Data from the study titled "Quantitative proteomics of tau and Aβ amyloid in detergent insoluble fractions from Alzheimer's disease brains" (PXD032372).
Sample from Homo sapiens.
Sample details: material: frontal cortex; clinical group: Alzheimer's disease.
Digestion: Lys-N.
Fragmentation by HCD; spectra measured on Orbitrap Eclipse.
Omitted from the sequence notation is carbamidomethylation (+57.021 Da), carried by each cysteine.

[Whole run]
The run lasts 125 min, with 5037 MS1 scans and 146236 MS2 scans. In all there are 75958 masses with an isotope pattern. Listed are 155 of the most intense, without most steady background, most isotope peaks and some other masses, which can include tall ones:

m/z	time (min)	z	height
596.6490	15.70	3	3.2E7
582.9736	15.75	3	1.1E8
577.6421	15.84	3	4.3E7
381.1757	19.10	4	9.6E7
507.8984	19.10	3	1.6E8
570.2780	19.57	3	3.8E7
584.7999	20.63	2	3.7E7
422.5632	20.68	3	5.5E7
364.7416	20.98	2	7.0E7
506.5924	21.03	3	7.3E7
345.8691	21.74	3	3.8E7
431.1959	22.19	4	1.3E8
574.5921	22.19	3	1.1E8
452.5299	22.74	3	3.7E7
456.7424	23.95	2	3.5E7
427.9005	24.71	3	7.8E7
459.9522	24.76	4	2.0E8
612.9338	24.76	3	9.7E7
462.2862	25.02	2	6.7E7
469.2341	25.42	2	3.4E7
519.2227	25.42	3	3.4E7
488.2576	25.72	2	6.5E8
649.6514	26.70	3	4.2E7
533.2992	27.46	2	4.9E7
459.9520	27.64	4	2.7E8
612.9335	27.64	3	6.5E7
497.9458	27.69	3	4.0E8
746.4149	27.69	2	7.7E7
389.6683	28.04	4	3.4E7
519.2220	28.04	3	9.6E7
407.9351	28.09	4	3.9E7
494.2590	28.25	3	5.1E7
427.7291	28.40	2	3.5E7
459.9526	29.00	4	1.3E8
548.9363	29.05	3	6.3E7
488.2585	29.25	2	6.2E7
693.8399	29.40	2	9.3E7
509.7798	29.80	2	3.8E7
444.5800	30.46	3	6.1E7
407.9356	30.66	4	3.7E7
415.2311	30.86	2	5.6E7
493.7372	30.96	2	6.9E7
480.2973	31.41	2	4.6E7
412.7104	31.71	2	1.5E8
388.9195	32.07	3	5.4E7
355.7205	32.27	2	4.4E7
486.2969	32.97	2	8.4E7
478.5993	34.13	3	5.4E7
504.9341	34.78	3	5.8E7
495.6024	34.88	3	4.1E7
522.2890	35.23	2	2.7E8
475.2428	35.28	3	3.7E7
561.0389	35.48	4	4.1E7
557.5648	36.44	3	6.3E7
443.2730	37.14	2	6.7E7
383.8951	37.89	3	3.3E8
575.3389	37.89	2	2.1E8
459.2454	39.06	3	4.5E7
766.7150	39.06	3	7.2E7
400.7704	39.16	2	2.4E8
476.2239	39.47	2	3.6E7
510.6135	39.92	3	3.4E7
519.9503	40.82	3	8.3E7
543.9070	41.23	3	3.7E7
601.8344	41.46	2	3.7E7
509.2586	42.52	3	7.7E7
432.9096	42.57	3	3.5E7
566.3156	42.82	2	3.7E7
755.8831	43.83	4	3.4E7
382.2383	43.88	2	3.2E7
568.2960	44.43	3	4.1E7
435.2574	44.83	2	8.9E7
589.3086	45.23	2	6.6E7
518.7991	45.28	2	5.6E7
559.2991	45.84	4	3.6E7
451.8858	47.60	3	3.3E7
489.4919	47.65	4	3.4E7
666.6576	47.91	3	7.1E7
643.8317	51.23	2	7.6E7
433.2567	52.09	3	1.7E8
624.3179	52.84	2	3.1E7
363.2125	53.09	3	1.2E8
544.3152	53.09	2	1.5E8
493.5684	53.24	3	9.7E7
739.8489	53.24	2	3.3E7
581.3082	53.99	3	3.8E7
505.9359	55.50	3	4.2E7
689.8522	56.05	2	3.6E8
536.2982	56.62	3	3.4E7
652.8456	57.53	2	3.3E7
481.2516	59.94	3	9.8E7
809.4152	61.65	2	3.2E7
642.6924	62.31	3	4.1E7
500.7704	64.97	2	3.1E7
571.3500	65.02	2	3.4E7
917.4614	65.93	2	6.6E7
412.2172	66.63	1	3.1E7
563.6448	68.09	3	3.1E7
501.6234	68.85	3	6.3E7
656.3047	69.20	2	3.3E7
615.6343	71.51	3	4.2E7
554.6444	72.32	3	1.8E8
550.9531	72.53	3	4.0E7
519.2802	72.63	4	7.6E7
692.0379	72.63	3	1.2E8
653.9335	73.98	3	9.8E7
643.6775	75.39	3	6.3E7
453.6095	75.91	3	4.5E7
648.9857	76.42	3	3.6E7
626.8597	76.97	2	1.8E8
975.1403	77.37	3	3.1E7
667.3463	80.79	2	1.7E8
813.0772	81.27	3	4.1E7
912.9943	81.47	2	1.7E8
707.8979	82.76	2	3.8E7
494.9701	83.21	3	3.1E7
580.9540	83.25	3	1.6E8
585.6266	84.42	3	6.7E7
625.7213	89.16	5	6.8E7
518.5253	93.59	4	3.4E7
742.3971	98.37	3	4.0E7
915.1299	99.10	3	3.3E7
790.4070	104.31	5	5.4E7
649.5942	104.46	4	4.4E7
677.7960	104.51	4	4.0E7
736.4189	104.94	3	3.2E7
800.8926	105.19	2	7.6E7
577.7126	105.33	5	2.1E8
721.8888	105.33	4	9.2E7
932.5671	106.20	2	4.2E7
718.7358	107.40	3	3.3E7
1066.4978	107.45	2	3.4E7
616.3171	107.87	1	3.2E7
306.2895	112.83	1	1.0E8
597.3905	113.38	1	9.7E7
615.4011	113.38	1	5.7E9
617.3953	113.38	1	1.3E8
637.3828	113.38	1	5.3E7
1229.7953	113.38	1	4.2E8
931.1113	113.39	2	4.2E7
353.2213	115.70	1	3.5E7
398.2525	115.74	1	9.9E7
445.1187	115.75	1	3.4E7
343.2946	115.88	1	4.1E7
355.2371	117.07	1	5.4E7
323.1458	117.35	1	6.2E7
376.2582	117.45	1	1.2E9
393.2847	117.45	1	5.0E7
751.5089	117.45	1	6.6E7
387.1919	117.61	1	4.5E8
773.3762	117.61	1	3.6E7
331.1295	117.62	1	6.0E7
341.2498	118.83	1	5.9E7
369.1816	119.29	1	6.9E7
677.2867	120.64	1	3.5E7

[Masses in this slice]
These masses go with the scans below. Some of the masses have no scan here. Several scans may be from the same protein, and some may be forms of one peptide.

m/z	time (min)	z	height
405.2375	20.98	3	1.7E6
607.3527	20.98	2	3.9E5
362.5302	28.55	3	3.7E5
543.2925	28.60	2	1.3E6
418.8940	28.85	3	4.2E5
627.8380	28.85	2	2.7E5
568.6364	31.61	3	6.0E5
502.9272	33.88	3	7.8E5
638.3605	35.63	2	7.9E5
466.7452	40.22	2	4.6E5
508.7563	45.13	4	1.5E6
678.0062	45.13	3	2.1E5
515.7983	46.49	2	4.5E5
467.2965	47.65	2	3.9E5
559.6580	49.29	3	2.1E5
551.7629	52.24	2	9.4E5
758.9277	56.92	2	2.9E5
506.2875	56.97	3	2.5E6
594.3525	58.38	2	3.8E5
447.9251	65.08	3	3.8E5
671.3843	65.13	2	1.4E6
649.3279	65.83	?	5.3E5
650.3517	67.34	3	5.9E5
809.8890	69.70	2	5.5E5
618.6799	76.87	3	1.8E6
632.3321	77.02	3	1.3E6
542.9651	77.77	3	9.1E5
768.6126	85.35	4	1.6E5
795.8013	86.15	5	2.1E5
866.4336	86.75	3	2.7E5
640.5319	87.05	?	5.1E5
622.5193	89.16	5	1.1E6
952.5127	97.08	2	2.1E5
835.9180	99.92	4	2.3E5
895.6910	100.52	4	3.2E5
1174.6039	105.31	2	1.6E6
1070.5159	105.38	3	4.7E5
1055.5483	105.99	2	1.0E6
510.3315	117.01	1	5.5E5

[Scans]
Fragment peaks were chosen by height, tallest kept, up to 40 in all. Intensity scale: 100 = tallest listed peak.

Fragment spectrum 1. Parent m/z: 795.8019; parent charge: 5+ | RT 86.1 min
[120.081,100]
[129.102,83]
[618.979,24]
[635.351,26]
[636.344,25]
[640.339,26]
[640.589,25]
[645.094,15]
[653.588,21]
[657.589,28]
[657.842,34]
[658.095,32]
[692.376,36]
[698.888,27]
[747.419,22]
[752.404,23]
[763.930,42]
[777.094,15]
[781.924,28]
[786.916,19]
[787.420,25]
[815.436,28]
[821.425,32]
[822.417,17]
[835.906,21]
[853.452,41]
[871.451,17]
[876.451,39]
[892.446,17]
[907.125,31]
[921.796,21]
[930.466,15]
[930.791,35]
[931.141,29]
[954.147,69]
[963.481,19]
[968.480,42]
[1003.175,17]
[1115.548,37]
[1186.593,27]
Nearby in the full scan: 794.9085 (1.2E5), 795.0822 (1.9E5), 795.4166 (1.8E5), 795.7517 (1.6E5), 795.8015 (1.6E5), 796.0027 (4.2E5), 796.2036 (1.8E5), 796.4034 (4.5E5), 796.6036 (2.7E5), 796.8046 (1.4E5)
Fragment matches: 120.081 = immonium F, 635.351 = y5, 692.376 = y6, 777.094 = b21+++, 815.436 = b22+++, 821.425 = y7, 853.452 = b23+++, 930.466 = b25+++, 954.147 = b26+++, 968.480 = y8, 1003.175 = b27+++, 1115.548 = y9, 1186.593 = y10
Proposed sequence: KVINSVDIKQSRPYRLATGSDDNCAAFFEGPPFKF
Confidence: 90%
Protein: WD repeat-containing protein 1 (WDR1, O75083)

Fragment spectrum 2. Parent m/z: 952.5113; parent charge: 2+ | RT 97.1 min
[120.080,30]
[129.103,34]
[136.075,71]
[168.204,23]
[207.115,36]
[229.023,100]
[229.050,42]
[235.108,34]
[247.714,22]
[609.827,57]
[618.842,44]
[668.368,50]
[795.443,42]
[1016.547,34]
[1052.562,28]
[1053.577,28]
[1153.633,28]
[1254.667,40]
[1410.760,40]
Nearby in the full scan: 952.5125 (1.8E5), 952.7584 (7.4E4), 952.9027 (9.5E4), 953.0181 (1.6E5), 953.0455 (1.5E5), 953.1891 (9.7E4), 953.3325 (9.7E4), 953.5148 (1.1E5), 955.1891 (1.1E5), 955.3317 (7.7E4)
Fragment matches: 120.080 = immonium F, 136.075 = immonium Y, 235.108 = int. FS, 618.842 = b12-H2O++, 668.368 = b13-H2O++, 795.443 = b7, 1052.562 = b10, 1153.633 = b11, 1254.667 = b12, 1410.760 = b14
Proposed sequence: KGFSYLVTGVTTVGVAYAA
Confidence: 90%
Protein: Cytochrome b-c1 complex subunit Rieske, mitochondrial (UQCRFS1, P47985) (or a close relative)

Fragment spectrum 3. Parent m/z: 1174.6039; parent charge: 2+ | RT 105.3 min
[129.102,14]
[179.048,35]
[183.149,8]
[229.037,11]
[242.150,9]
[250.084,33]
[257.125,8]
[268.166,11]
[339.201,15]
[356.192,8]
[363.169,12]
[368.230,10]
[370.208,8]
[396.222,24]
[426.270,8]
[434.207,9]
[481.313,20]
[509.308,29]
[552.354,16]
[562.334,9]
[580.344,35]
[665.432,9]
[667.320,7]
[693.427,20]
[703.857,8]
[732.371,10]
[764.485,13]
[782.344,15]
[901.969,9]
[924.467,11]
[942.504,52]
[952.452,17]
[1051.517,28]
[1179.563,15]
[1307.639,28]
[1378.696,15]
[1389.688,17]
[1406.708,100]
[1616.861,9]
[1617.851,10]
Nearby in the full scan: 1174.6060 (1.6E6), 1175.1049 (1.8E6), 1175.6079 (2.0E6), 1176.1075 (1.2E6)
Fragment matches: 703.857 = y12++, 942.504 = b8, 1179.563 = y10, 1389.688 = y12-NH3, 1406.708 = y12
Proposed sequence: KNVDCVLLARHGRQHTIM[Oxidation]PS
Confidence: 60%
Protein: S-methyl-5'-thioadenosine phosphorylase (MTAP, Q13126), if the peptide is right

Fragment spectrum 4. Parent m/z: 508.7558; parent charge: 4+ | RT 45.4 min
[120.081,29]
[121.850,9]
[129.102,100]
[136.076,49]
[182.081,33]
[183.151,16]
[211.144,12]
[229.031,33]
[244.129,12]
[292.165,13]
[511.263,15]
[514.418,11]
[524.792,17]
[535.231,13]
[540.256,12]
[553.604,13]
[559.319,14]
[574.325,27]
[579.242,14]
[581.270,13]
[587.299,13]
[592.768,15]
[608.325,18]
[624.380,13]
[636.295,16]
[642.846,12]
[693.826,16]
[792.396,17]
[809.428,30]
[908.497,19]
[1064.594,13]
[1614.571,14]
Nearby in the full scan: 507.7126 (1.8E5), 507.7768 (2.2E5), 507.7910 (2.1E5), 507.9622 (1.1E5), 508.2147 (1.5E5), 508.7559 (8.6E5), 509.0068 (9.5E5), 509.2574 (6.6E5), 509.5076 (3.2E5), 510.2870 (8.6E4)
Fragment matches: 120.081 = immonium F, 136.076 = immonium Y, 559.319 = b5, 693.826 = y11++, 792.396 = b7-NH3, 809.428 = b7, 908.497 = b8, 1064.594 = b9
Proposed sequence: KPSFVSYVRPEEIHTNE
Confidence: 90%
Protein: Myotubularin-related protein 12 (MTMR12, Q9C0I1)

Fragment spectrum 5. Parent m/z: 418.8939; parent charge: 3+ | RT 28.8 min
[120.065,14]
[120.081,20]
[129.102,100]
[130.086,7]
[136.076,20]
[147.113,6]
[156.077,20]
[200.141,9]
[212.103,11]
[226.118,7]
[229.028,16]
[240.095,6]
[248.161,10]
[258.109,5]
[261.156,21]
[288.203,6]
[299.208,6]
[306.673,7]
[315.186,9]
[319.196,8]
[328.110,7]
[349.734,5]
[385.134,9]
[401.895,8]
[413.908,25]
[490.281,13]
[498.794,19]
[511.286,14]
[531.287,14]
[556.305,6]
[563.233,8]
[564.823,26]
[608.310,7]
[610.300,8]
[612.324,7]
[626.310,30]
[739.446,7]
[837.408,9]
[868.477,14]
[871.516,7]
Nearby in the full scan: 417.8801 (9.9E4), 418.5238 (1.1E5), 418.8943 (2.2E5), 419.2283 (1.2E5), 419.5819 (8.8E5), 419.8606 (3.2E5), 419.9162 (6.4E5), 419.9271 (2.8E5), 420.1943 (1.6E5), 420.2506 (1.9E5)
Fragment matches: 120.065 = y1, 248.161 = y2, 299.208 = b3, 306.673 = y6-NH3++, 315.186 = y6++, 319.196 = y3, 385.134 = int. GPDD, 511.286 = b5, 608.310 = b6-H2O, 612.324 = y6-NH3, 626.310 = b6, 837.408 = b8
Proposed sequence: KLGPDDPNVAKT
Confidence: 99%
Protein: Kinesin light chain 1 (KLC1, Q07866)

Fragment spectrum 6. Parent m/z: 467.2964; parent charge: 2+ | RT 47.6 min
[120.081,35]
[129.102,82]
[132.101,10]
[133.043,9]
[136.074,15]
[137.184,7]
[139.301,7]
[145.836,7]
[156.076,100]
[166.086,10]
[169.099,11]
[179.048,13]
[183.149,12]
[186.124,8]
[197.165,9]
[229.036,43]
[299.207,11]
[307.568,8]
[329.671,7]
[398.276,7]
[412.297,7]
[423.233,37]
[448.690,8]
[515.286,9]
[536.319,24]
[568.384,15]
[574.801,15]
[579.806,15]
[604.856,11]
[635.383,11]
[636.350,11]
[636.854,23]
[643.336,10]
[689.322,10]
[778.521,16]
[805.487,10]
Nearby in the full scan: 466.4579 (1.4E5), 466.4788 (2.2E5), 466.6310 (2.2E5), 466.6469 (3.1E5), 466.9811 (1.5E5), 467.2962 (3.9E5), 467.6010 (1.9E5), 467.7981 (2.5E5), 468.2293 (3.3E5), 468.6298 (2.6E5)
Fragment matches: 156.076 = y1, 169.099 = b2-NH3, 186.124 = b2, 299.207 = b3, 398.276 = b4, 423.233 = y4, 536.319 = y5, 568.384 = b6, 635.383 = y6, 778.521 = b8, 805.487 = y8
Proposed sequence: KGLVLGPIH
Confidence: 99%
Protein: Amino acid transporter heavy chain SLC3A2 (SLC3A2, P08195)

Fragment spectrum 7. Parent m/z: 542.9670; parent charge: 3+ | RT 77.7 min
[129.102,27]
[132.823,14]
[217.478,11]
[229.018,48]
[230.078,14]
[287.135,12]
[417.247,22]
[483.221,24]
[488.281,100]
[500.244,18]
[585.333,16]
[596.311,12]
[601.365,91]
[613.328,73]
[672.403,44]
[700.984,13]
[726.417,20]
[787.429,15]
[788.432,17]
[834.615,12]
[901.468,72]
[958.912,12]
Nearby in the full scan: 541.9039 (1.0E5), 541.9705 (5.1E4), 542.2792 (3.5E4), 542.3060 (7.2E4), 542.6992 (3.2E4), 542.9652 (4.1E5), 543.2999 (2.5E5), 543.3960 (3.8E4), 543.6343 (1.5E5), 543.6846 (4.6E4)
Fragment matches: 230.078 = int. ND, 287.135 = y2-NH3, 417.247 = y3, 483.221 = b5-NH3, 488.281 = y4, 500.244 = b5, 585.333 = a6, 601.365 = y5, 613.328 = b6, 672.403 = y6, 726.417 = b7, 787.429 = y7, 901.468 = y8
Proposed sequence: KDAANLLNDALAIRE
Confidence: 99%
Protein: Kinesin light chain 1 (KLC1, Q07866)

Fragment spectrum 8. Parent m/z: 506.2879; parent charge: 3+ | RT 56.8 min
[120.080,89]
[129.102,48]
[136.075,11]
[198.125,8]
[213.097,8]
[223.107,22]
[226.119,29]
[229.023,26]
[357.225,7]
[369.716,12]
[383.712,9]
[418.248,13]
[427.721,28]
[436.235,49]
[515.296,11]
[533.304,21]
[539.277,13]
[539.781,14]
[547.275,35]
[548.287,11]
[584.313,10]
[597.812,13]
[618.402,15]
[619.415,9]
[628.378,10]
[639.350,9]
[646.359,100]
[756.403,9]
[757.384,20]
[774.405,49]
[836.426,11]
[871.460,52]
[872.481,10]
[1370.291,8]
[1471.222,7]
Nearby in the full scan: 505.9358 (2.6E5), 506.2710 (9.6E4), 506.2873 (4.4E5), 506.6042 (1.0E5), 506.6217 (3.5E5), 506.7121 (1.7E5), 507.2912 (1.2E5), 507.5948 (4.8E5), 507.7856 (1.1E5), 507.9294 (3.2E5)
Fragment matches: 120.080 = immonium F, 198.125 = int. PQ-CO, 226.119 = int. PQ, 357.225 = b3-H2O, 418.248 = y4, 427.721 = y8-NH3++, 436.235 = y8++, 515.296 = b5-H2O, 533.304 = b5, 547.275 = y5, 628.378 = b6-H2O, 646.359 = y6, 756.403 = y7-H2O, 757.384 = y7-NH3, 774.405 = y7, 871.460 = y8
Proposed sequence: KVFASLPQVERGVS
Confidence: 90%
Protein: WD repeat-containing protein 1 (WDR1, O75083)

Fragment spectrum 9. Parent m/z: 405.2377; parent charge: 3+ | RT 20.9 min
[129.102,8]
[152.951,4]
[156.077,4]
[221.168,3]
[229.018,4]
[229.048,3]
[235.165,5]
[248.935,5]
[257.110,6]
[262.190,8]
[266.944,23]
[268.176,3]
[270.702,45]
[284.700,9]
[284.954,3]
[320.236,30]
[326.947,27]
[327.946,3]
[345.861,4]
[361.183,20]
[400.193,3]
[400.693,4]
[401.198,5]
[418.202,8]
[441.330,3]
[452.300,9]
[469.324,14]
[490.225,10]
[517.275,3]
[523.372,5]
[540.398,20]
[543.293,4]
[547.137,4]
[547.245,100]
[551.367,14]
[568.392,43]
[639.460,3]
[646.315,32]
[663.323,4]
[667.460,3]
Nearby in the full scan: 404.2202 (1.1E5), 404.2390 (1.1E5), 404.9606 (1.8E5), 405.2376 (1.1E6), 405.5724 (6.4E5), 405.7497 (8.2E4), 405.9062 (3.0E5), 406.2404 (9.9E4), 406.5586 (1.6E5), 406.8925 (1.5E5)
Fragment matches: 235.165 = b4++, 268.176 = b2-NH3, 284.700 = b5++, 361.183 = y3, 400.193 = int. GEGR, 441.330 = a4, 452.300 = b4-NH3, 469.324 = b4, 490.225 = y4, 540.398 = a5, 547.245 = y5, 551.367 = b5-NH3, 568.392 = b5, 646.315 = y6, 667.460 = b6
Proposed sequence: KRIAVVGEGRE
Confidence: 99%
Protein: WD repeat-containing protein 1 (WDR1, O75083)

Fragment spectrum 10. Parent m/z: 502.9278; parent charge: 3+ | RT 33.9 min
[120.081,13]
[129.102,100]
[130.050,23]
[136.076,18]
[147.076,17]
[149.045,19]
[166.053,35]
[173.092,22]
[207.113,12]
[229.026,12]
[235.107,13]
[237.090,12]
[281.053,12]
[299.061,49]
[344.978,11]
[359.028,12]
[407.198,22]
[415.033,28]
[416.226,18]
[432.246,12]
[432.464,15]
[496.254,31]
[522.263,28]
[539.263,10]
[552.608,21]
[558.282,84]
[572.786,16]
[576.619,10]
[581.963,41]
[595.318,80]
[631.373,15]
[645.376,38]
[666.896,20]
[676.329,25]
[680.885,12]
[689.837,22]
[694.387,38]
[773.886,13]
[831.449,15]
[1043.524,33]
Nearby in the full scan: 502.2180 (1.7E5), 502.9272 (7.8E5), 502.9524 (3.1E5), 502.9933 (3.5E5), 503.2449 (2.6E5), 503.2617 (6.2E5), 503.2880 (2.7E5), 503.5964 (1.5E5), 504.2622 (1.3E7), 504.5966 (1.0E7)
Fragment matches: 120.081 = immonium F, 136.076 = immonium Y, 407.198 = b7++, 416.226 = y7++, 496.254 = y4, 522.263 = y9++, 572.786 = y10++, 595.318 = y5, 676.329 = b6, 689.837 = y12++, 694.387 = y6, 831.449 = y7, 1043.524 = y9
Proposed sequence: KSFTPDHVVYARS
Confidence: 99%
Protein: Caveolae-associated protein 1 (CAVIN1, Q6NZI2)

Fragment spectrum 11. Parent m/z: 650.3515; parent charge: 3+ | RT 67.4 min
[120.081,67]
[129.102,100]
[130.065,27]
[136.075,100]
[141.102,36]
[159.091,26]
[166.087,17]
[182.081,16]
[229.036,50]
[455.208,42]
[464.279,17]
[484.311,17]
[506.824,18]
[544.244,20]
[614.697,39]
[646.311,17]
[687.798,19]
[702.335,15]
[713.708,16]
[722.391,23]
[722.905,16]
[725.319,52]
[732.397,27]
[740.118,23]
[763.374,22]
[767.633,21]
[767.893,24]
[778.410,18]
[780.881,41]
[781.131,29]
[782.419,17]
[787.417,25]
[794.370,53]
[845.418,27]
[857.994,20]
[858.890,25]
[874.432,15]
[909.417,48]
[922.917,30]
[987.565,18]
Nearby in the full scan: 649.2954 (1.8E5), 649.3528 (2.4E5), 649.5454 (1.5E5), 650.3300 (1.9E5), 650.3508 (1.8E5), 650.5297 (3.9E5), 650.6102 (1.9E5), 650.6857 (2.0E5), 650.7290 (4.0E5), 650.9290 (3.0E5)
Fragment matches: 120.081 = immonium F, 166.087 = y1, 455.208 = y8++, 464.279 = b8++, 484.311 = b4, 845.418 = y15-H2O++, 909.417 = y8
Proposed sequence: KIEIKLSDIPEGKNM[Oxidation]AF
Confidence: 90%
Protein: Cytochrome b-c1 complex subunit Rieske, mitochondrial (UQCRFS1, P47985) (or a close relative)

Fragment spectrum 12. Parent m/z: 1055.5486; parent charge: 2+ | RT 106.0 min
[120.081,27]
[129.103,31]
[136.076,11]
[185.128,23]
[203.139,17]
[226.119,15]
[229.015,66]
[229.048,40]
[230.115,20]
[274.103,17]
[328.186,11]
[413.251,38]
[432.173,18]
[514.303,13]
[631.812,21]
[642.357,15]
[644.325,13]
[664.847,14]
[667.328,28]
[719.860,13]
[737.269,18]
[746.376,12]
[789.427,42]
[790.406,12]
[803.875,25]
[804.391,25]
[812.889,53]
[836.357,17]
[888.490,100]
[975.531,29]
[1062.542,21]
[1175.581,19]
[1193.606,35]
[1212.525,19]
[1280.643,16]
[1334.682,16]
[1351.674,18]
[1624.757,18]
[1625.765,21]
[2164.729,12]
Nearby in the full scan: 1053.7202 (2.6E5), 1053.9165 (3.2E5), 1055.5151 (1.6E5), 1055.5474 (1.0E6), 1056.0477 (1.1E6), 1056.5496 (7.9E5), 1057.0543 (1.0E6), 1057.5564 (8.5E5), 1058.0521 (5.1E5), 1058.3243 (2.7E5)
Fragment matches: 120.081 = immonium F, 185.128 = y2-H2O, 203.139 = y2, 226.119 = b2-NH3, 230.115 = int. TQ, 274.103 = int. SAD, 328.186 = int. DVL, 413.251 = b4, 514.303 = b5, 631.812 = b12-H2O++, 642.357 = b6, 667.328 = b13-H2O++, 719.860 = b14++, 746.376 = b15-H2O++, 789.427 = b7, 803.875 = b16-H2O++, 812.889 = b16++, 888.490 = b8, 975.531 = b9, 1062.542 = b10, 1175.581 = b11-H2O, 1193.606 = b11, 1280.643 = b12, 1351.674 = b13, 1624.757 = b16, 1625.765 = b16 iso1
Proposed sequence: KNAVTQFVSSMSASADVLALA
Confidence: 99%
Protein: Cytochrome b-c1 complex subunit Rieske, mitochondrial (UQCRFS1, P47985) (or a close relative)

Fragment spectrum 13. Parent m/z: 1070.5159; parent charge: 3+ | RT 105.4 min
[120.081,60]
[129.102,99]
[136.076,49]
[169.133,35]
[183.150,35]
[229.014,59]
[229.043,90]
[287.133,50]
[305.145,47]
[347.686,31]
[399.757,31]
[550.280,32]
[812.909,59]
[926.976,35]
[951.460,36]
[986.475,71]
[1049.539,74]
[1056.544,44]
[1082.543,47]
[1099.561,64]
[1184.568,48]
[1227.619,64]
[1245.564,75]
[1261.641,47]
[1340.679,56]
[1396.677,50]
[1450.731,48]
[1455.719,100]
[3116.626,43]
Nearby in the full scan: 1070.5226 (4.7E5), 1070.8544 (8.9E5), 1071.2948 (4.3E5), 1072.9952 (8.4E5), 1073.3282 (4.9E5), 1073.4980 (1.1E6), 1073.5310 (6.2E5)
Fragment matches: 120.081 = immonium F, 287.133 = y3-H2O, 305.145 = y3, 550.280 = b10++, 926.976 = b17-H2O++, 986.475 = b9, 1082.543 = b10-NH3, 1099.561 = b10, 1227.619 = b11, 1340.679 = b12, 1396.677 = y13, 1455.719 = b13
Proposed sequence: KDDVAQTDLLQIDPNFGSKEDFDSLLQSA
Confidence: 90%
Protein: Amino acid transporter heavy chain SLC3A2 (SLC3A2, P08195)

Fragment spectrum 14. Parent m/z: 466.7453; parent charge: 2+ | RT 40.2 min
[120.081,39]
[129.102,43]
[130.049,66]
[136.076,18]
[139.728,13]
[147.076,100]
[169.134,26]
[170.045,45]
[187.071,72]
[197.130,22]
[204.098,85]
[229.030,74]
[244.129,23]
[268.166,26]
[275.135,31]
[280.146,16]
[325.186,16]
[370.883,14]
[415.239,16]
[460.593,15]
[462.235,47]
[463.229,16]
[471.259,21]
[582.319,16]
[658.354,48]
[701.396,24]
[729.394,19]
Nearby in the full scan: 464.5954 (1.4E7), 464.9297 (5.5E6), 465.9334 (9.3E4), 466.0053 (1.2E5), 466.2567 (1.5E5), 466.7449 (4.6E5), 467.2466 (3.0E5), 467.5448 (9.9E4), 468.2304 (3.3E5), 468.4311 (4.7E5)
Fragment matches: 120.081 = immonium F, 130.049 = y1-NH3, 147.076 = y1, 169.134 = int. PV-CO, 187.071 = y2-NH3, 197.130 = int. PV, 204.098 = y2, 244.129 = b2, 268.166 = int. PVA, 275.135 = y3, 280.146 = b5++, 325.186 = int. PVAG, 462.235 = b4, 471.259 = y5, 658.354 = b6, 701.396 = a7, 729.394 = b7
Proposed sequence: KDAFPVAGQ
Confidence: 99%
Protein: UV excision repair protein RAD23 homolog B (RAD23B, P54727)

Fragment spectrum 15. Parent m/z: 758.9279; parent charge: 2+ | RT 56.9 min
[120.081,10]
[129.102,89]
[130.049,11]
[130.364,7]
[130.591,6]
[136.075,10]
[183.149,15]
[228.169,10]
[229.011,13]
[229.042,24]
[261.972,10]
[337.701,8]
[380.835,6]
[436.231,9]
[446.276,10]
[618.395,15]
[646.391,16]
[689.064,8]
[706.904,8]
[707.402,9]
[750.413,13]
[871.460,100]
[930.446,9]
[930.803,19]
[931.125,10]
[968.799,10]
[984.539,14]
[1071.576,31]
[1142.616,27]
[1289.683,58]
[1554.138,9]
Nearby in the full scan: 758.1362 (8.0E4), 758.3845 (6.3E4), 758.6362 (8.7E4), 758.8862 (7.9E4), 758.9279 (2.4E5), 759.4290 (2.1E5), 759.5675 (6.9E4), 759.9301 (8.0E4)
Fragment matches: 120.081 = immonium F, 228.169 = b2, 436.231 = y8++, 446.276 = b4, 618.395 = a6, 646.391 = b6, 750.413 = prec-NH3++, 871.460 = y8, 984.539 = y9, 1071.576 = y10, 1142.616 = y11, 1289.683 = y12
Proposed sequence: KVFASLPQVERGVS
Confidence: 90%
Protein: WD repeat-containing protein 1 (WDR1, O75083)

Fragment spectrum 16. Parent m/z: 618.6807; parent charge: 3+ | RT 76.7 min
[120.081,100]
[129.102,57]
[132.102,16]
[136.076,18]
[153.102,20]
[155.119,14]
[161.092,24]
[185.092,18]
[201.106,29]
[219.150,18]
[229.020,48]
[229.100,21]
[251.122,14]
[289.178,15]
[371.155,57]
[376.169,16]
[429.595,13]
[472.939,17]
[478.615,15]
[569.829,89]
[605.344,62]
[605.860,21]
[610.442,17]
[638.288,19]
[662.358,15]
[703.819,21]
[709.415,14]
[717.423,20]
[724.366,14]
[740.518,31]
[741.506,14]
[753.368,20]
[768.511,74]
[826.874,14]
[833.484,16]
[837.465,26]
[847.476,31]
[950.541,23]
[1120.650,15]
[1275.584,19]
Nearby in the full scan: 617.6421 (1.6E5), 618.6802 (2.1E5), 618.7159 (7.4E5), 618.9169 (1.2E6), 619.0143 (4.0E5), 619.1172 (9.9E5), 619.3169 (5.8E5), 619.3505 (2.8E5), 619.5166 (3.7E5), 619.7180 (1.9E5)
Fragment matches: 120.081 = immonium F, 136.076 = immonium Y, 161.092 = y2, 605.344 = b5, 717.423 = b12++, 724.366 = y6, 837.465 = y7, 847.476 = b14++, 950.541 = y8, 1120.650 = y10
Proposed sequence: KLEPHEGLLLRFPYAA
Confidence: 90%
Protein: Amino acid transporter heavy chain SLC3A2 (SLC3A2, P08195)

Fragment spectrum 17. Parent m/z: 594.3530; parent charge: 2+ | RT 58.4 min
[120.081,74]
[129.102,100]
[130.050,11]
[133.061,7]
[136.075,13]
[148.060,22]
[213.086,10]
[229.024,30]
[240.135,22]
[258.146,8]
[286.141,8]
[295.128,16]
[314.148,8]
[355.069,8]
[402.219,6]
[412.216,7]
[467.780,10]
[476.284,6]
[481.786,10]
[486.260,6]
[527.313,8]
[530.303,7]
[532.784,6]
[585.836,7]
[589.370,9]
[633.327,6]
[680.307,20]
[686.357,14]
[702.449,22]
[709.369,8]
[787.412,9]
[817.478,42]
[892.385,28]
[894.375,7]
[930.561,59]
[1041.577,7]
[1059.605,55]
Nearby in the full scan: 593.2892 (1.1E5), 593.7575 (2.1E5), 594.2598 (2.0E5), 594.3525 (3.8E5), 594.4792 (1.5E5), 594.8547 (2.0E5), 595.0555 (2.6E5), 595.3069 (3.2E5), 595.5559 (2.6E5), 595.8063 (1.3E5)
Fragment matches: 240.135 = b2-H2O, 258.146 = b2, 476.284 = y4, 486.260 = b4, 530.303 = y9++, 585.836 = prec-NH3++, 589.370 = y5, 702.449 = y6, 817.478 = y7, 930.561 = y8, 1059.605 = y9
Proposed sequence: KEIDLLRTTV
Confidence: 99%
Protein: Arf-GAP with GTPase, ANK repeat and PH domain-containing protein 3 (AGAP3, Q96P47) (or a close relative)

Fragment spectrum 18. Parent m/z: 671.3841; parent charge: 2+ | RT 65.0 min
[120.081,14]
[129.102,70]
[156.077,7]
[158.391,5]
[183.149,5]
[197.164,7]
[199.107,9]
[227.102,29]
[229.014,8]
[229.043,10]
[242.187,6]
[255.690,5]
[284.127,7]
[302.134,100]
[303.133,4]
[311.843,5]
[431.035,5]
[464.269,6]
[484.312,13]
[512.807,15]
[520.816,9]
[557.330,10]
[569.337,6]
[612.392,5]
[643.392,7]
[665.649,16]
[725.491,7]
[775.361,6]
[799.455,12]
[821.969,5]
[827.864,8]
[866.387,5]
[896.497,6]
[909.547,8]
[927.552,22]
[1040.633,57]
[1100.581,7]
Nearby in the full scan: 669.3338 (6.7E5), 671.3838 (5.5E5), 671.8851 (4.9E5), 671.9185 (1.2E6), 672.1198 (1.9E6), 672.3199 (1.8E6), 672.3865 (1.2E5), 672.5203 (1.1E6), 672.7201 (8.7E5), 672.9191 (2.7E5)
Fragment matches: 199.107 = int. PE-CO, 227.102 = int. PE, 242.187 = b2, 284.127 = y3-H2O, 302.134 = y3, 484.312 = b4, 520.816 = b9++, 725.491 = b6, 909.547 = b8-H2O, 927.552 = b8, 1040.633 = b9, 1100.581 = y10
Proposed sequence: KIEIKLSDIPEG
Confidence: 99%
Protein: Cytochrome b-c1 complex subunit Rieske, mitochondrial (UQCRFS1, P47985) (or a close relative)

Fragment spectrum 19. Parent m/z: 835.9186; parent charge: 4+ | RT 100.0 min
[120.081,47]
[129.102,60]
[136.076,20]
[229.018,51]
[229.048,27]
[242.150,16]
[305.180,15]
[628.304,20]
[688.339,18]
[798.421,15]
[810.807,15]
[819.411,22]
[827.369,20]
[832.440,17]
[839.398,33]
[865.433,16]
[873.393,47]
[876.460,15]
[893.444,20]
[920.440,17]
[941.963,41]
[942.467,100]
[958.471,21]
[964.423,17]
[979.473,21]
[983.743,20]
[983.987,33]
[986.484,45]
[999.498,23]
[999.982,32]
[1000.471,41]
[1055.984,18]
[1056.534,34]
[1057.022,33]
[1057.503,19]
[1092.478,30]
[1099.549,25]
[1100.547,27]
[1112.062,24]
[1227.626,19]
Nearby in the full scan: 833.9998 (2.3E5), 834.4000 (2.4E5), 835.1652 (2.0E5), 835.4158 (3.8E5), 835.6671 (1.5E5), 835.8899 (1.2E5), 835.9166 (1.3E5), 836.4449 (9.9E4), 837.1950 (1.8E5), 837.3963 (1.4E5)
Fragment matches: 120.081 = immonium F, 129.102 = y1-H2O, 305.180 = y3, 628.304 = y17+++, 873.393 = b8, 893.444 = y16++, 941.963 = y17++, 942.467 = y17++ iso1, 979.473 = b18++, 986.484 = b9, 1099.549 = b10, 1100.547 = b10 iso1, 1227.626 = b11
Proposed sequence: KDDVAQTDLLQIDPNFGSKEDFDSLLQSAK isolated at M+3
Confidence: 90%
Protein: Amino acid transporter heavy chain SLC3A2 (SLC3A2, P08195)

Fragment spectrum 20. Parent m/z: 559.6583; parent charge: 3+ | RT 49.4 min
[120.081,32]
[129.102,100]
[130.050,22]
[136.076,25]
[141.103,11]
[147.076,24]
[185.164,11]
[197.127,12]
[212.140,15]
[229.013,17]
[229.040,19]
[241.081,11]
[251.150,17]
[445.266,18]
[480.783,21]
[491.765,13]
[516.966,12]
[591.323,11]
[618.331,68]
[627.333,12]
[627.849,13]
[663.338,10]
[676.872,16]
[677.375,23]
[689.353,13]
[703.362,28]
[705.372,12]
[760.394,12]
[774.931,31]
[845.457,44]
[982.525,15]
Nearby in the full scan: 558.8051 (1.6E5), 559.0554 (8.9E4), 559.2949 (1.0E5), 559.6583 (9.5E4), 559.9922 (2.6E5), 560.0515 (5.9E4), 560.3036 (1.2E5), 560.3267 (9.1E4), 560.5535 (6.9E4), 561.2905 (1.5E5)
Fragment matches: 120.081 = immonium F, 130.050 = y1-NH3, 147.076 = y1, 197.127 = int. PV, 251.150 = int. LH, 445.266 = b9++, 480.783 = b10++, 491.765 = y9++, 618.331 = y5, 627.333 = y12++, 676.872 = y13++, 677.375 = y13++ iso1, 774.931 = y15++, 845.457 = y8, 982.525 = y9
Proposed sequence: KPVVSALHGAVPARFQ
Confidence: 99%
Protein: Glutamate receptor ionotropic, NMDA 2B (GRIN2B, Q13224)

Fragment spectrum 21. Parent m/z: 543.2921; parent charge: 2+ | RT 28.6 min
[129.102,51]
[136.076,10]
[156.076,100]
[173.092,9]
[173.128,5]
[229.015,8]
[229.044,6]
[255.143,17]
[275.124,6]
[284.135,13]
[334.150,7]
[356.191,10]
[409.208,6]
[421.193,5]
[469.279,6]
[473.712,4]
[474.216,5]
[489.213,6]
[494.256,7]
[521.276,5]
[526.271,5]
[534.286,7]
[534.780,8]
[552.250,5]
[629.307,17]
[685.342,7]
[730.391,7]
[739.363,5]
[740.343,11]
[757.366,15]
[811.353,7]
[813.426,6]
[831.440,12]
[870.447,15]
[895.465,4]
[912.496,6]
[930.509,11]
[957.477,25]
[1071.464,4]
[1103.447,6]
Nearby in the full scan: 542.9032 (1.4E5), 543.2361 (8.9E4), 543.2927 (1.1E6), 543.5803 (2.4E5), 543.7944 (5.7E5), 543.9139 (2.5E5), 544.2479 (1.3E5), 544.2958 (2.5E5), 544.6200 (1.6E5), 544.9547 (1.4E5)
Fragment matches: 156.076 = y1, 255.143 = y2, 356.191 = y3, 469.279 = y4, 489.213 = int. SIQC, 534.286 = prec-H2O++, 534.780 = prec-NH3++, 629.307 = y5, 730.391 = b6, 739.363 = y6-H2O, 740.343 = y6-NH3, 757.366 = y6, 813.426 = b7-H2O, 831.440 = b7, 870.447 = y7, 912.496 = b8-H2O, 930.509 = b8, 957.477 = y8
Proposed sequence: KSIQCLTVH
Confidence: 99%
Protein: WD repeat-containing protein 1 (WDR1, O75083)

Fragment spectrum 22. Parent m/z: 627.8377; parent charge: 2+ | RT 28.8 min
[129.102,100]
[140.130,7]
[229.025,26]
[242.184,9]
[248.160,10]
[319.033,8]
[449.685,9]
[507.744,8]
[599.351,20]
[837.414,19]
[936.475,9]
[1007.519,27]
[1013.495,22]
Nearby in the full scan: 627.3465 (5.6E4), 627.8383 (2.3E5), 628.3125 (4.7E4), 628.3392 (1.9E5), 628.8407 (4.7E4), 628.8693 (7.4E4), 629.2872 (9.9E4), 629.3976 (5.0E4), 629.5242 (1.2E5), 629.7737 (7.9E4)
Fragment matches: 242.184 = b2, 248.160 = y2, 837.414 = b8, 936.475 = b9, 1007.519 = b10, 1013.495 = y10
Proposed sequence: KLGPDDPNVAKT
Confidence: 90%
Protein: Kinesin light chain 1 (KLC1, Q07866)

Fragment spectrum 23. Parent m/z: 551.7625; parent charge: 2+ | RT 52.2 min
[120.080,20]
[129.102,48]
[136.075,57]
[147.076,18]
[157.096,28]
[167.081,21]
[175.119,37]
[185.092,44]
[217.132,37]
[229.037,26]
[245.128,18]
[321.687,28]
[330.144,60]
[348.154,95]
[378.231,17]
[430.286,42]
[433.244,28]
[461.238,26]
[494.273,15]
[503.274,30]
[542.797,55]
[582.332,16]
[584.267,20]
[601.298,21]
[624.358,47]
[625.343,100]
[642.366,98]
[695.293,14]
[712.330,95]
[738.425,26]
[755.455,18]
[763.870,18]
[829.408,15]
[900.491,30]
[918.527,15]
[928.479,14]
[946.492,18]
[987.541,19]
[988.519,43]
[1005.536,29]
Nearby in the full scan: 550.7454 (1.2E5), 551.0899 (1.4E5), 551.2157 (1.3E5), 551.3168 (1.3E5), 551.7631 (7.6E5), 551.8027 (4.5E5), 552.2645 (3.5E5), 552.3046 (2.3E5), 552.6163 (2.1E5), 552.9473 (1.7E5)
Fragment matches: 120.080 = immonium F, 136.075 = immonium Y, 147.076 = y2, 348.154 = b5-NH3++, 584.267 = b4, 695.293 = b5-NH3, 712.330 = b5
Proposed sequence: KYEYQPFAG
Confidence: 90%
Protein: WD repeat-containing protein 1 (WDR1, O75083)

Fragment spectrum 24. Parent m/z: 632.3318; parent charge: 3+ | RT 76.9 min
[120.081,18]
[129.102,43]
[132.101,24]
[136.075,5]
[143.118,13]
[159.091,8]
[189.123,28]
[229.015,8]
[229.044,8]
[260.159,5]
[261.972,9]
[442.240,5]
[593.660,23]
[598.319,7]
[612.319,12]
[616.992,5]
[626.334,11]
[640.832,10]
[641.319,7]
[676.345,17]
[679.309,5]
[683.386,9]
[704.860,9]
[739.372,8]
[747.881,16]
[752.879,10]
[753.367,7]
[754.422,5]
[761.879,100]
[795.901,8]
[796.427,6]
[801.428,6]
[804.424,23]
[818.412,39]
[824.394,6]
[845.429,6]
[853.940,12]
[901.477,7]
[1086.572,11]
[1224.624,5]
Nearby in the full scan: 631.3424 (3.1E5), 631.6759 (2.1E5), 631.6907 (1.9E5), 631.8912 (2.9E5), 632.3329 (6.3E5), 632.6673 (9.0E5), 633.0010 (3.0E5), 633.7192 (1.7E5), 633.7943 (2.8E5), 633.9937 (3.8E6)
Fragment matches: 120.081 = immonium F, 132.101 = y1, 189.123 = y2, 260.159 = y3, 442.240 = b4, 598.319 = y7-NH3, 612.319 = b11++, 626.334 = prec-H2O+++, 640.832 = b12++, 676.345 = b13++, 683.386 = b6, 704.860 = b14++, 752.879 = b15-H2O++, 753.367 = b15-NH3++, 754.422 = b7, 761.879 = b15++, 818.412 = b16++, 845.429 = b17-NH3++, 853.940 = b17++, 901.477 = b8, 1086.572 = b10
Proposed sequence: RIGDLQAFQGHGAGNLAGL
Confidence: 99%
Protein: Amino acid transporter heavy chain SLC3A2 (SLC3A2, P08195)

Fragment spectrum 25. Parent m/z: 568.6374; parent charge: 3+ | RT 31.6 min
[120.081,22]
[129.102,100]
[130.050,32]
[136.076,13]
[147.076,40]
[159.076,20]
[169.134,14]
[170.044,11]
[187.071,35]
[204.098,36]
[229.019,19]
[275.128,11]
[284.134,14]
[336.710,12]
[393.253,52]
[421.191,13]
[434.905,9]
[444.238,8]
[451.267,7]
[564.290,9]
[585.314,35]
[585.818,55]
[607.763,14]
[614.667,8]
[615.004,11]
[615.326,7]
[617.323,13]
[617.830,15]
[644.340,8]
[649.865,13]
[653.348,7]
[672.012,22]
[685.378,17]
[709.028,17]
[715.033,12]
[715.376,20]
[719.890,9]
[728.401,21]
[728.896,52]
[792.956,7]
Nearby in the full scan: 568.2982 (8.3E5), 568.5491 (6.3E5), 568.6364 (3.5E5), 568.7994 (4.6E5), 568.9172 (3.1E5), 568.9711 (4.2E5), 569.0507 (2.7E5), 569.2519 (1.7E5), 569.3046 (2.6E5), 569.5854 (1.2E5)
Fragment matches: 120.081 = immonium F, 130.050 = y1-NH3, 147.076 = y1, 187.071 = y2-NH3, 204.098 = y2, 617.323 = b11++, 617.830 = b11++ iso1, 715.376 = b13++
Proposed sequence: KIESEKGKDAFPVAGQ
Confidence: 90%
Protein: UV excision repair protein RAD23 homolog B (RAD23B, P54727)

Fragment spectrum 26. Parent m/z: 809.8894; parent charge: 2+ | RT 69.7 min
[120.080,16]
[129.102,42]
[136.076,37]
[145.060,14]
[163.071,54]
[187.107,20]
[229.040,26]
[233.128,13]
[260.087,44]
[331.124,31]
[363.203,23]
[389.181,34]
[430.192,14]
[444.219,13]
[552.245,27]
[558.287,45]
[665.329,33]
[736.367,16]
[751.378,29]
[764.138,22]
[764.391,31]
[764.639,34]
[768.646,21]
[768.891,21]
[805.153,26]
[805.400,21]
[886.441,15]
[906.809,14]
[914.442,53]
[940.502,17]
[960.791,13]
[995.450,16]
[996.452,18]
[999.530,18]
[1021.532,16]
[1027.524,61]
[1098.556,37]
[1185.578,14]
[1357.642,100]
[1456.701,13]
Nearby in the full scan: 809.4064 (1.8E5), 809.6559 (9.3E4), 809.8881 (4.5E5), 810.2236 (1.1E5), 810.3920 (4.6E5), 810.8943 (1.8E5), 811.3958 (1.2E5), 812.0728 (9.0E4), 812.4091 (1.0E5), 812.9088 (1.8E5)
Fragment matches: 120.080 = immonium F, 136.076 = immonium Y, 145.060 = y2-H2O, 163.071 = y2, 187.107 = int. VS, 260.087 = int. SGD, 331.124 = int. ASGD, 363.203 = b3, 389.181 = int. PSGF, 552.245 = int. PSGFY, 665.329 = int. PSGFYI, 751.378 = b7, 886.441 = a8, 914.442 = b8, 999.530 = a9, 1027.524 = b9, 1098.556 = b10, 1185.578 = b11, 1357.642 = b13, 1456.701 = b14
Proposed sequence: KYAPSGFYIASGDVSG
Confidence: 99%
Protein: WD repeat-containing protein 1 (WDR1, O75083)

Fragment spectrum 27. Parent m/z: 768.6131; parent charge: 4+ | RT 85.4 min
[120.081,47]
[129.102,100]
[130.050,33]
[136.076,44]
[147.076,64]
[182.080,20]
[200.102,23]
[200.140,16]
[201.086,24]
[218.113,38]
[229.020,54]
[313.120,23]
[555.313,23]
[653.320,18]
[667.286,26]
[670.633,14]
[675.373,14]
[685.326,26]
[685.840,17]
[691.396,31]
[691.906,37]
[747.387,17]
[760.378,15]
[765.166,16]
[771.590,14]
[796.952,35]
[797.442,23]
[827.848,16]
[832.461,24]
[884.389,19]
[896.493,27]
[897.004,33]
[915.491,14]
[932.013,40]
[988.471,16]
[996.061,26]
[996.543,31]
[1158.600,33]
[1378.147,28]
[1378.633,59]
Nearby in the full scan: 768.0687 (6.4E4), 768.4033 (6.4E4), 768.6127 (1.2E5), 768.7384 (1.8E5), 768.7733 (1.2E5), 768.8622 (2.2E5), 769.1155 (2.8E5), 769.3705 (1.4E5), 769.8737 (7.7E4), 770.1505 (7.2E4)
Fragment matches: 120.081 = immonium F, 130.050 = y1-NH3, 136.076 = immonium Y, 147.076 = y1, 200.102 = y2-H2O, 201.086 = y2-NH3, 218.113 = y2, 667.286 = b10++, 827.848 = b13++, 884.389 = b14++, 1378.147 = b22++
Proposed sequence: KRCTYYETCATYGLNVERVFQDVAQ
Confidence: 90%
Protein: Arf-GAP with GTPase, ANK repeat and PH domain-containing protein 3 (AGAP3, Q96P47) (or a close relative)

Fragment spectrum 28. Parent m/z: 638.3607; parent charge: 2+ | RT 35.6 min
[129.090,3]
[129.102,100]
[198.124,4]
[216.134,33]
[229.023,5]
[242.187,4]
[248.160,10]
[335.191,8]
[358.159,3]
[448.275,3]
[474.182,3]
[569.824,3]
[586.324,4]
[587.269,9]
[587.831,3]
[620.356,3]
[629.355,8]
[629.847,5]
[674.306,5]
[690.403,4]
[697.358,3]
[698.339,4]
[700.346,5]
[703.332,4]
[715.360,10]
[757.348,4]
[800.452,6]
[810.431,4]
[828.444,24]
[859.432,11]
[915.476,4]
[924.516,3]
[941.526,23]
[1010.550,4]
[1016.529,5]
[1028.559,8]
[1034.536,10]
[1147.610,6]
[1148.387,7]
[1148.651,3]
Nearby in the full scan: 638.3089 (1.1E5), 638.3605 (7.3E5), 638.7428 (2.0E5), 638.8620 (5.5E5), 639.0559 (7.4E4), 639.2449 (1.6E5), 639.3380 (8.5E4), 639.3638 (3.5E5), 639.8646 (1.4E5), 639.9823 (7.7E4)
Fragment matches: 198.124 = int. SK-H2O, 216.134 = int. SK, 242.187 = b2, 248.160 = y2, 335.191 = y3, 358.159 = int. DEI, 448.275 = y4, 474.182 = int. TQDE, 569.824 = b10-H2O++, 586.324 = b5, 629.355 = prec-H2O++, 629.847 = prec-NH3++, 690.403 = y6, 697.358 = b6-H2O, 698.339 = b6-NH3, 715.360 = b6, 800.452 = a7, 810.431 = b7-H2O, 828.444 = b7, 915.476 = y8-H2O, 941.526 = b8, 1010.550 = b9-H2O, 1016.529 = y9-H2O, 1028.559 = b9, 1034.536 = y9, 1147.610 = y10
Proposed sequence: KLTQDEIISKT
Confidence: 99%
Protein: Kinesin light chain 1 (KLC1, Q07866)

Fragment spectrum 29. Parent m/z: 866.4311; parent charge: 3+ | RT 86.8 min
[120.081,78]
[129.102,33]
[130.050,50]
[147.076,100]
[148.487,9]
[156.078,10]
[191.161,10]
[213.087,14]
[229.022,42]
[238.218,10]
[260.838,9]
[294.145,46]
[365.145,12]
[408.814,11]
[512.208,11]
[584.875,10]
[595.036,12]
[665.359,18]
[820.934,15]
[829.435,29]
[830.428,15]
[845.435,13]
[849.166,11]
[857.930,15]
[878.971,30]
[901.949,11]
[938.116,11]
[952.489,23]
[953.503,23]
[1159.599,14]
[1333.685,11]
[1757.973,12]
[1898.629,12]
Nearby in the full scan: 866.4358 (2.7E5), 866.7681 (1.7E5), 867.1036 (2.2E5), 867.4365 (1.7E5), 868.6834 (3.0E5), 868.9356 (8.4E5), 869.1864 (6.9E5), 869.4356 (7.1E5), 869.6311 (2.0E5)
Fragment matches: 120.081 = immonium F, 129.102 = b2++, 130.050 = y1-NH3, 147.076 = y1, 213.087 = int. PD, 294.145 = y2, 820.934 = b16-NH3++, 829.435 = b16++, 878.971 = b17++, 952.489 = b18++
Proposed sequence: KKLTAGEACAQGLVTEVFPDSTFQ
Confidence: 90%
Protein: Enoyl-CoA delta isomerase 2 (ECI2, O75521)

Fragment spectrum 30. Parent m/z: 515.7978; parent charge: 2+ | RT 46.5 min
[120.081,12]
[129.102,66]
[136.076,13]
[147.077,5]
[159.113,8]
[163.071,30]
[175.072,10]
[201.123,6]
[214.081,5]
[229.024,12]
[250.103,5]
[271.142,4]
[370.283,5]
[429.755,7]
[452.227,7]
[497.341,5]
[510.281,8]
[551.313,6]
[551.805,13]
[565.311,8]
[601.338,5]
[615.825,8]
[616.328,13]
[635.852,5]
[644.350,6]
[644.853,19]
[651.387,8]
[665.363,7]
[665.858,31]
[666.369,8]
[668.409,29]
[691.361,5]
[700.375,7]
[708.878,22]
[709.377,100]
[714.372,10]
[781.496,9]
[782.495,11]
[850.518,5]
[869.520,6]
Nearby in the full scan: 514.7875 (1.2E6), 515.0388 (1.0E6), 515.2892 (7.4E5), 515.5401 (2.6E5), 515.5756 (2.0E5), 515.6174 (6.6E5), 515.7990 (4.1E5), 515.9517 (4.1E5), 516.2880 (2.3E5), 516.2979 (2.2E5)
Fragment matches: 163.071 = y2, 250.103 = y3, 497.341 = b5, 651.387 = b7-NH3, 668.409 = b7, 781.496 = b8, 850.518 = b9-H2O
Proposed sequence: KVGIVGNLSSG
Confidence: 90%
Protein: Arf-GAP with GTPase, ANK repeat and PH domain-containing protein 3 (AGAP3, Q96P47)

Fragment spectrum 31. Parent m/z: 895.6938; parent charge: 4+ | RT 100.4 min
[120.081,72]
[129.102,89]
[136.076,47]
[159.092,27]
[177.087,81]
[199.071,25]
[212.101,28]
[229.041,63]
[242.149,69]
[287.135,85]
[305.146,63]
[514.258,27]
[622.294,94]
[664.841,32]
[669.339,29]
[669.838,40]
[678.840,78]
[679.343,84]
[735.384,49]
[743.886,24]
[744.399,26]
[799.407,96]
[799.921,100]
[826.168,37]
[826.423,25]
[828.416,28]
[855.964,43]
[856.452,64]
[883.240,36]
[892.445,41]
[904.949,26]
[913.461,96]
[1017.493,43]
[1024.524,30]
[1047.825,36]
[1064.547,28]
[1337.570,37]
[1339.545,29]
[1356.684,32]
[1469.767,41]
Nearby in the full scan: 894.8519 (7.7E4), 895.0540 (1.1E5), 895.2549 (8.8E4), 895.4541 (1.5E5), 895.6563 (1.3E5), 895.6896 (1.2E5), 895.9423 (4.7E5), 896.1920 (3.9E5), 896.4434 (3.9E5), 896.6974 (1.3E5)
Compared with scan 13, this peptide measures about 370.22 Da heavier. Recurring here: that scan's y3. Moved by the same mass, divided by the ion's charge: that scan's b9 to 1356.684 (b12 here), b10 to 1469.767 (b13 here), b10++ to 735.384 (b13++ here).
Fragment matches: 120.081 = immonium F, 177.087 = y2, 212.101 = int. PN, 242.149 = int. LQ, 287.135 = y3-H2O, 305.146 = y3, 514.258 = b9++, 622.294 = b11++, 669.838 = b12-H2O++, 678.840 = b12++, 679.343 = b12++ iso1, 735.384 = b13++, 799.407 = b14++, 828.416 = b7, 855.964 = b15++, 904.949 = b16-NH3++, 913.461 = b16++, 1356.684 = b12, 1469.767 = b13
Proposed sequence: KNQKDDVAQTDLLQIDPNFGSKEDFDSLLQSA
Confidence: 90%
Protein: Amino acid transporter heavy chain SLC3A2 (SLC3A2, P08195)

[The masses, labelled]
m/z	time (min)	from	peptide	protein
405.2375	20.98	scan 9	KRIAVVGEGRE	WDR1
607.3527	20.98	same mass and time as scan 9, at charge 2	KRIAVVGEGRE	WDR1
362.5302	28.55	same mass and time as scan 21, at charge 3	KSIQCLTVH	WDR1
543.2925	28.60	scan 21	KSIQCLTVH	WDR1
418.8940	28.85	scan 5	KLGPDDPNVAKT	KLC1
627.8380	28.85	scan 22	KLGPDDPNVAKT	KLC1
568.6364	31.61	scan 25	KIESEKGKDAFPVAGQ	RAD23B
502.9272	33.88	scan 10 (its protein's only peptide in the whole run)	KSFTPDHVVYARS	CAVIN1 (rests on one peptide)
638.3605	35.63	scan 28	KLTQDEIISKT	KLC1
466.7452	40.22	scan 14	KDAFPVAGQ	RAD23B
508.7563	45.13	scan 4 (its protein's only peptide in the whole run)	KPSFVSYVRPEEIHTNE	MTMR12 (rests on one peptide)
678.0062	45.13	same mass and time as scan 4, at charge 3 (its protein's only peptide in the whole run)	KPSFVSYVRPEEIHTNE	MTMR12 (rests on one peptide)
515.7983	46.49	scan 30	KVGIVGNLSSG	AGAP3
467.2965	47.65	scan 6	KGLVLGPIH	SLC3A2
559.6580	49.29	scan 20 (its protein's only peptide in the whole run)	KPVVSALHGAVPARFQ	GRIN2B (rests on one peptide)
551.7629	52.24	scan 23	KYEYQPFAG	WDR1
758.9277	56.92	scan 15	KVFASLPQVERGVS	WDR1
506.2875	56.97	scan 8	KVFASLPQVERGVS	WDR1
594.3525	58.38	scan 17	KEIDLLRTTV	AGAP3 (or a close relative)
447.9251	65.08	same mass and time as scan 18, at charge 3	KIEIKLSDIPEG	UQCRFS1 (or a close relative)
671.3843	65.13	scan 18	KIEIKLSDIPEG	UQCRFS1 (or a close relative)
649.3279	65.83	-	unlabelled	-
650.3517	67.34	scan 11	KIEIKLSDIPEGKNM[Oxidation]AF	UQCRFS1 (or a close relative)
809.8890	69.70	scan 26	KYAPSGFYIASGDVSG	WDR1
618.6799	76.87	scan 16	KLEPHEGLLLRFPYAA	SLC3A2
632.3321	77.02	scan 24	RIGDLQAFQGHGAGNLAGL	SLC3A2
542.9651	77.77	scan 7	KDAANLLNDALAIRE	KLC1
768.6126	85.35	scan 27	KRCTYYETCATYGLNVERVFQDVAQ	AGAP3 (or a close relative)
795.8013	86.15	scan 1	KVINSVDIKQSRPYRLATGSDDNCAAFFEGPPFKF	WDR1
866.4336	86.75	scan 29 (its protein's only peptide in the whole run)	KKLTAGEACAQGLVTEVFPDSTFQ	ECI2 (rests on one peptide)
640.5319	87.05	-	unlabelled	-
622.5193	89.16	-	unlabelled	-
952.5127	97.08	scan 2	KGFSYLVTGVTTVGVAYAA	UQCRFS1 (or a close relative)
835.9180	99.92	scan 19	KDDVAQTDLLQIDPNFGSKEDFDSLLQSAK isolated at M+3	SLC3A2
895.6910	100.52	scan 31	KNQKDDVAQTDLLQIDPNFGSKEDFDSLLQSA	SLC3A2
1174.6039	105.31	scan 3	KNVDCVLLARHGRQHTIM[Oxidation]PS (uncertain)	MTAP, if the peptide is right
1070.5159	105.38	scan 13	KDDVAQTDLLQIDPNFGSKEDFDSLLQSA	SLC3A2
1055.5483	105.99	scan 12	KNAVTQFVSSMSASADVLALA	UQCRFS1 (or a close relative)
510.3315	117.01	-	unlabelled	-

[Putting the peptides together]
- Scans 1, 8, 9, 15, 21, 23 and 26: 6 peptides of WD repeat-containing protein 1 (WDR1, O75083). These scans cover residues 7-20, 65-80, 95-103, 115-125, 147-181 and 321-329 of its 606 residues.
- Scans 2, 11, 12 and 18: 4 peptides of Cytochrome b-c1 complex subunit Rieske, mitochondrial (UQCRFS1, P47985). These scans cover residues 111-167 of its 274 residues. Each could also come from a close relative.
- Scans 5, 7, 22 and 28: 3 peptides of Kinesin light chain 1 (KLC1, Q07866). These scans cover residues 18-28, 272-286 and 372-383 of its 573 residues.
- Scans 6, 13, 16, 19, 24 and 31: 6 peptides of Amino acid transporter heavy chain SLC3A2 (SLC3A2, P08195). These scans cover residues 226-244, 257-298 and 615-630 of its 630 residues.
- Scans 14 and 25: 2 peptides of UV excision repair protein RAD23 homolog B (RAD23B, P54727). These scans cover residues 29-44 of its 409 residues.
- Scans 17, 27 and 30: 3 peptides of Arf-GAP with GTPase, ANK repeat and PH domain-containing protein 3 (AGAP3, Q96P47). These scans cover residues 93-103, 223-247 and 415-424 of its 875 residues. 2 of the peptides could also come from a close relative.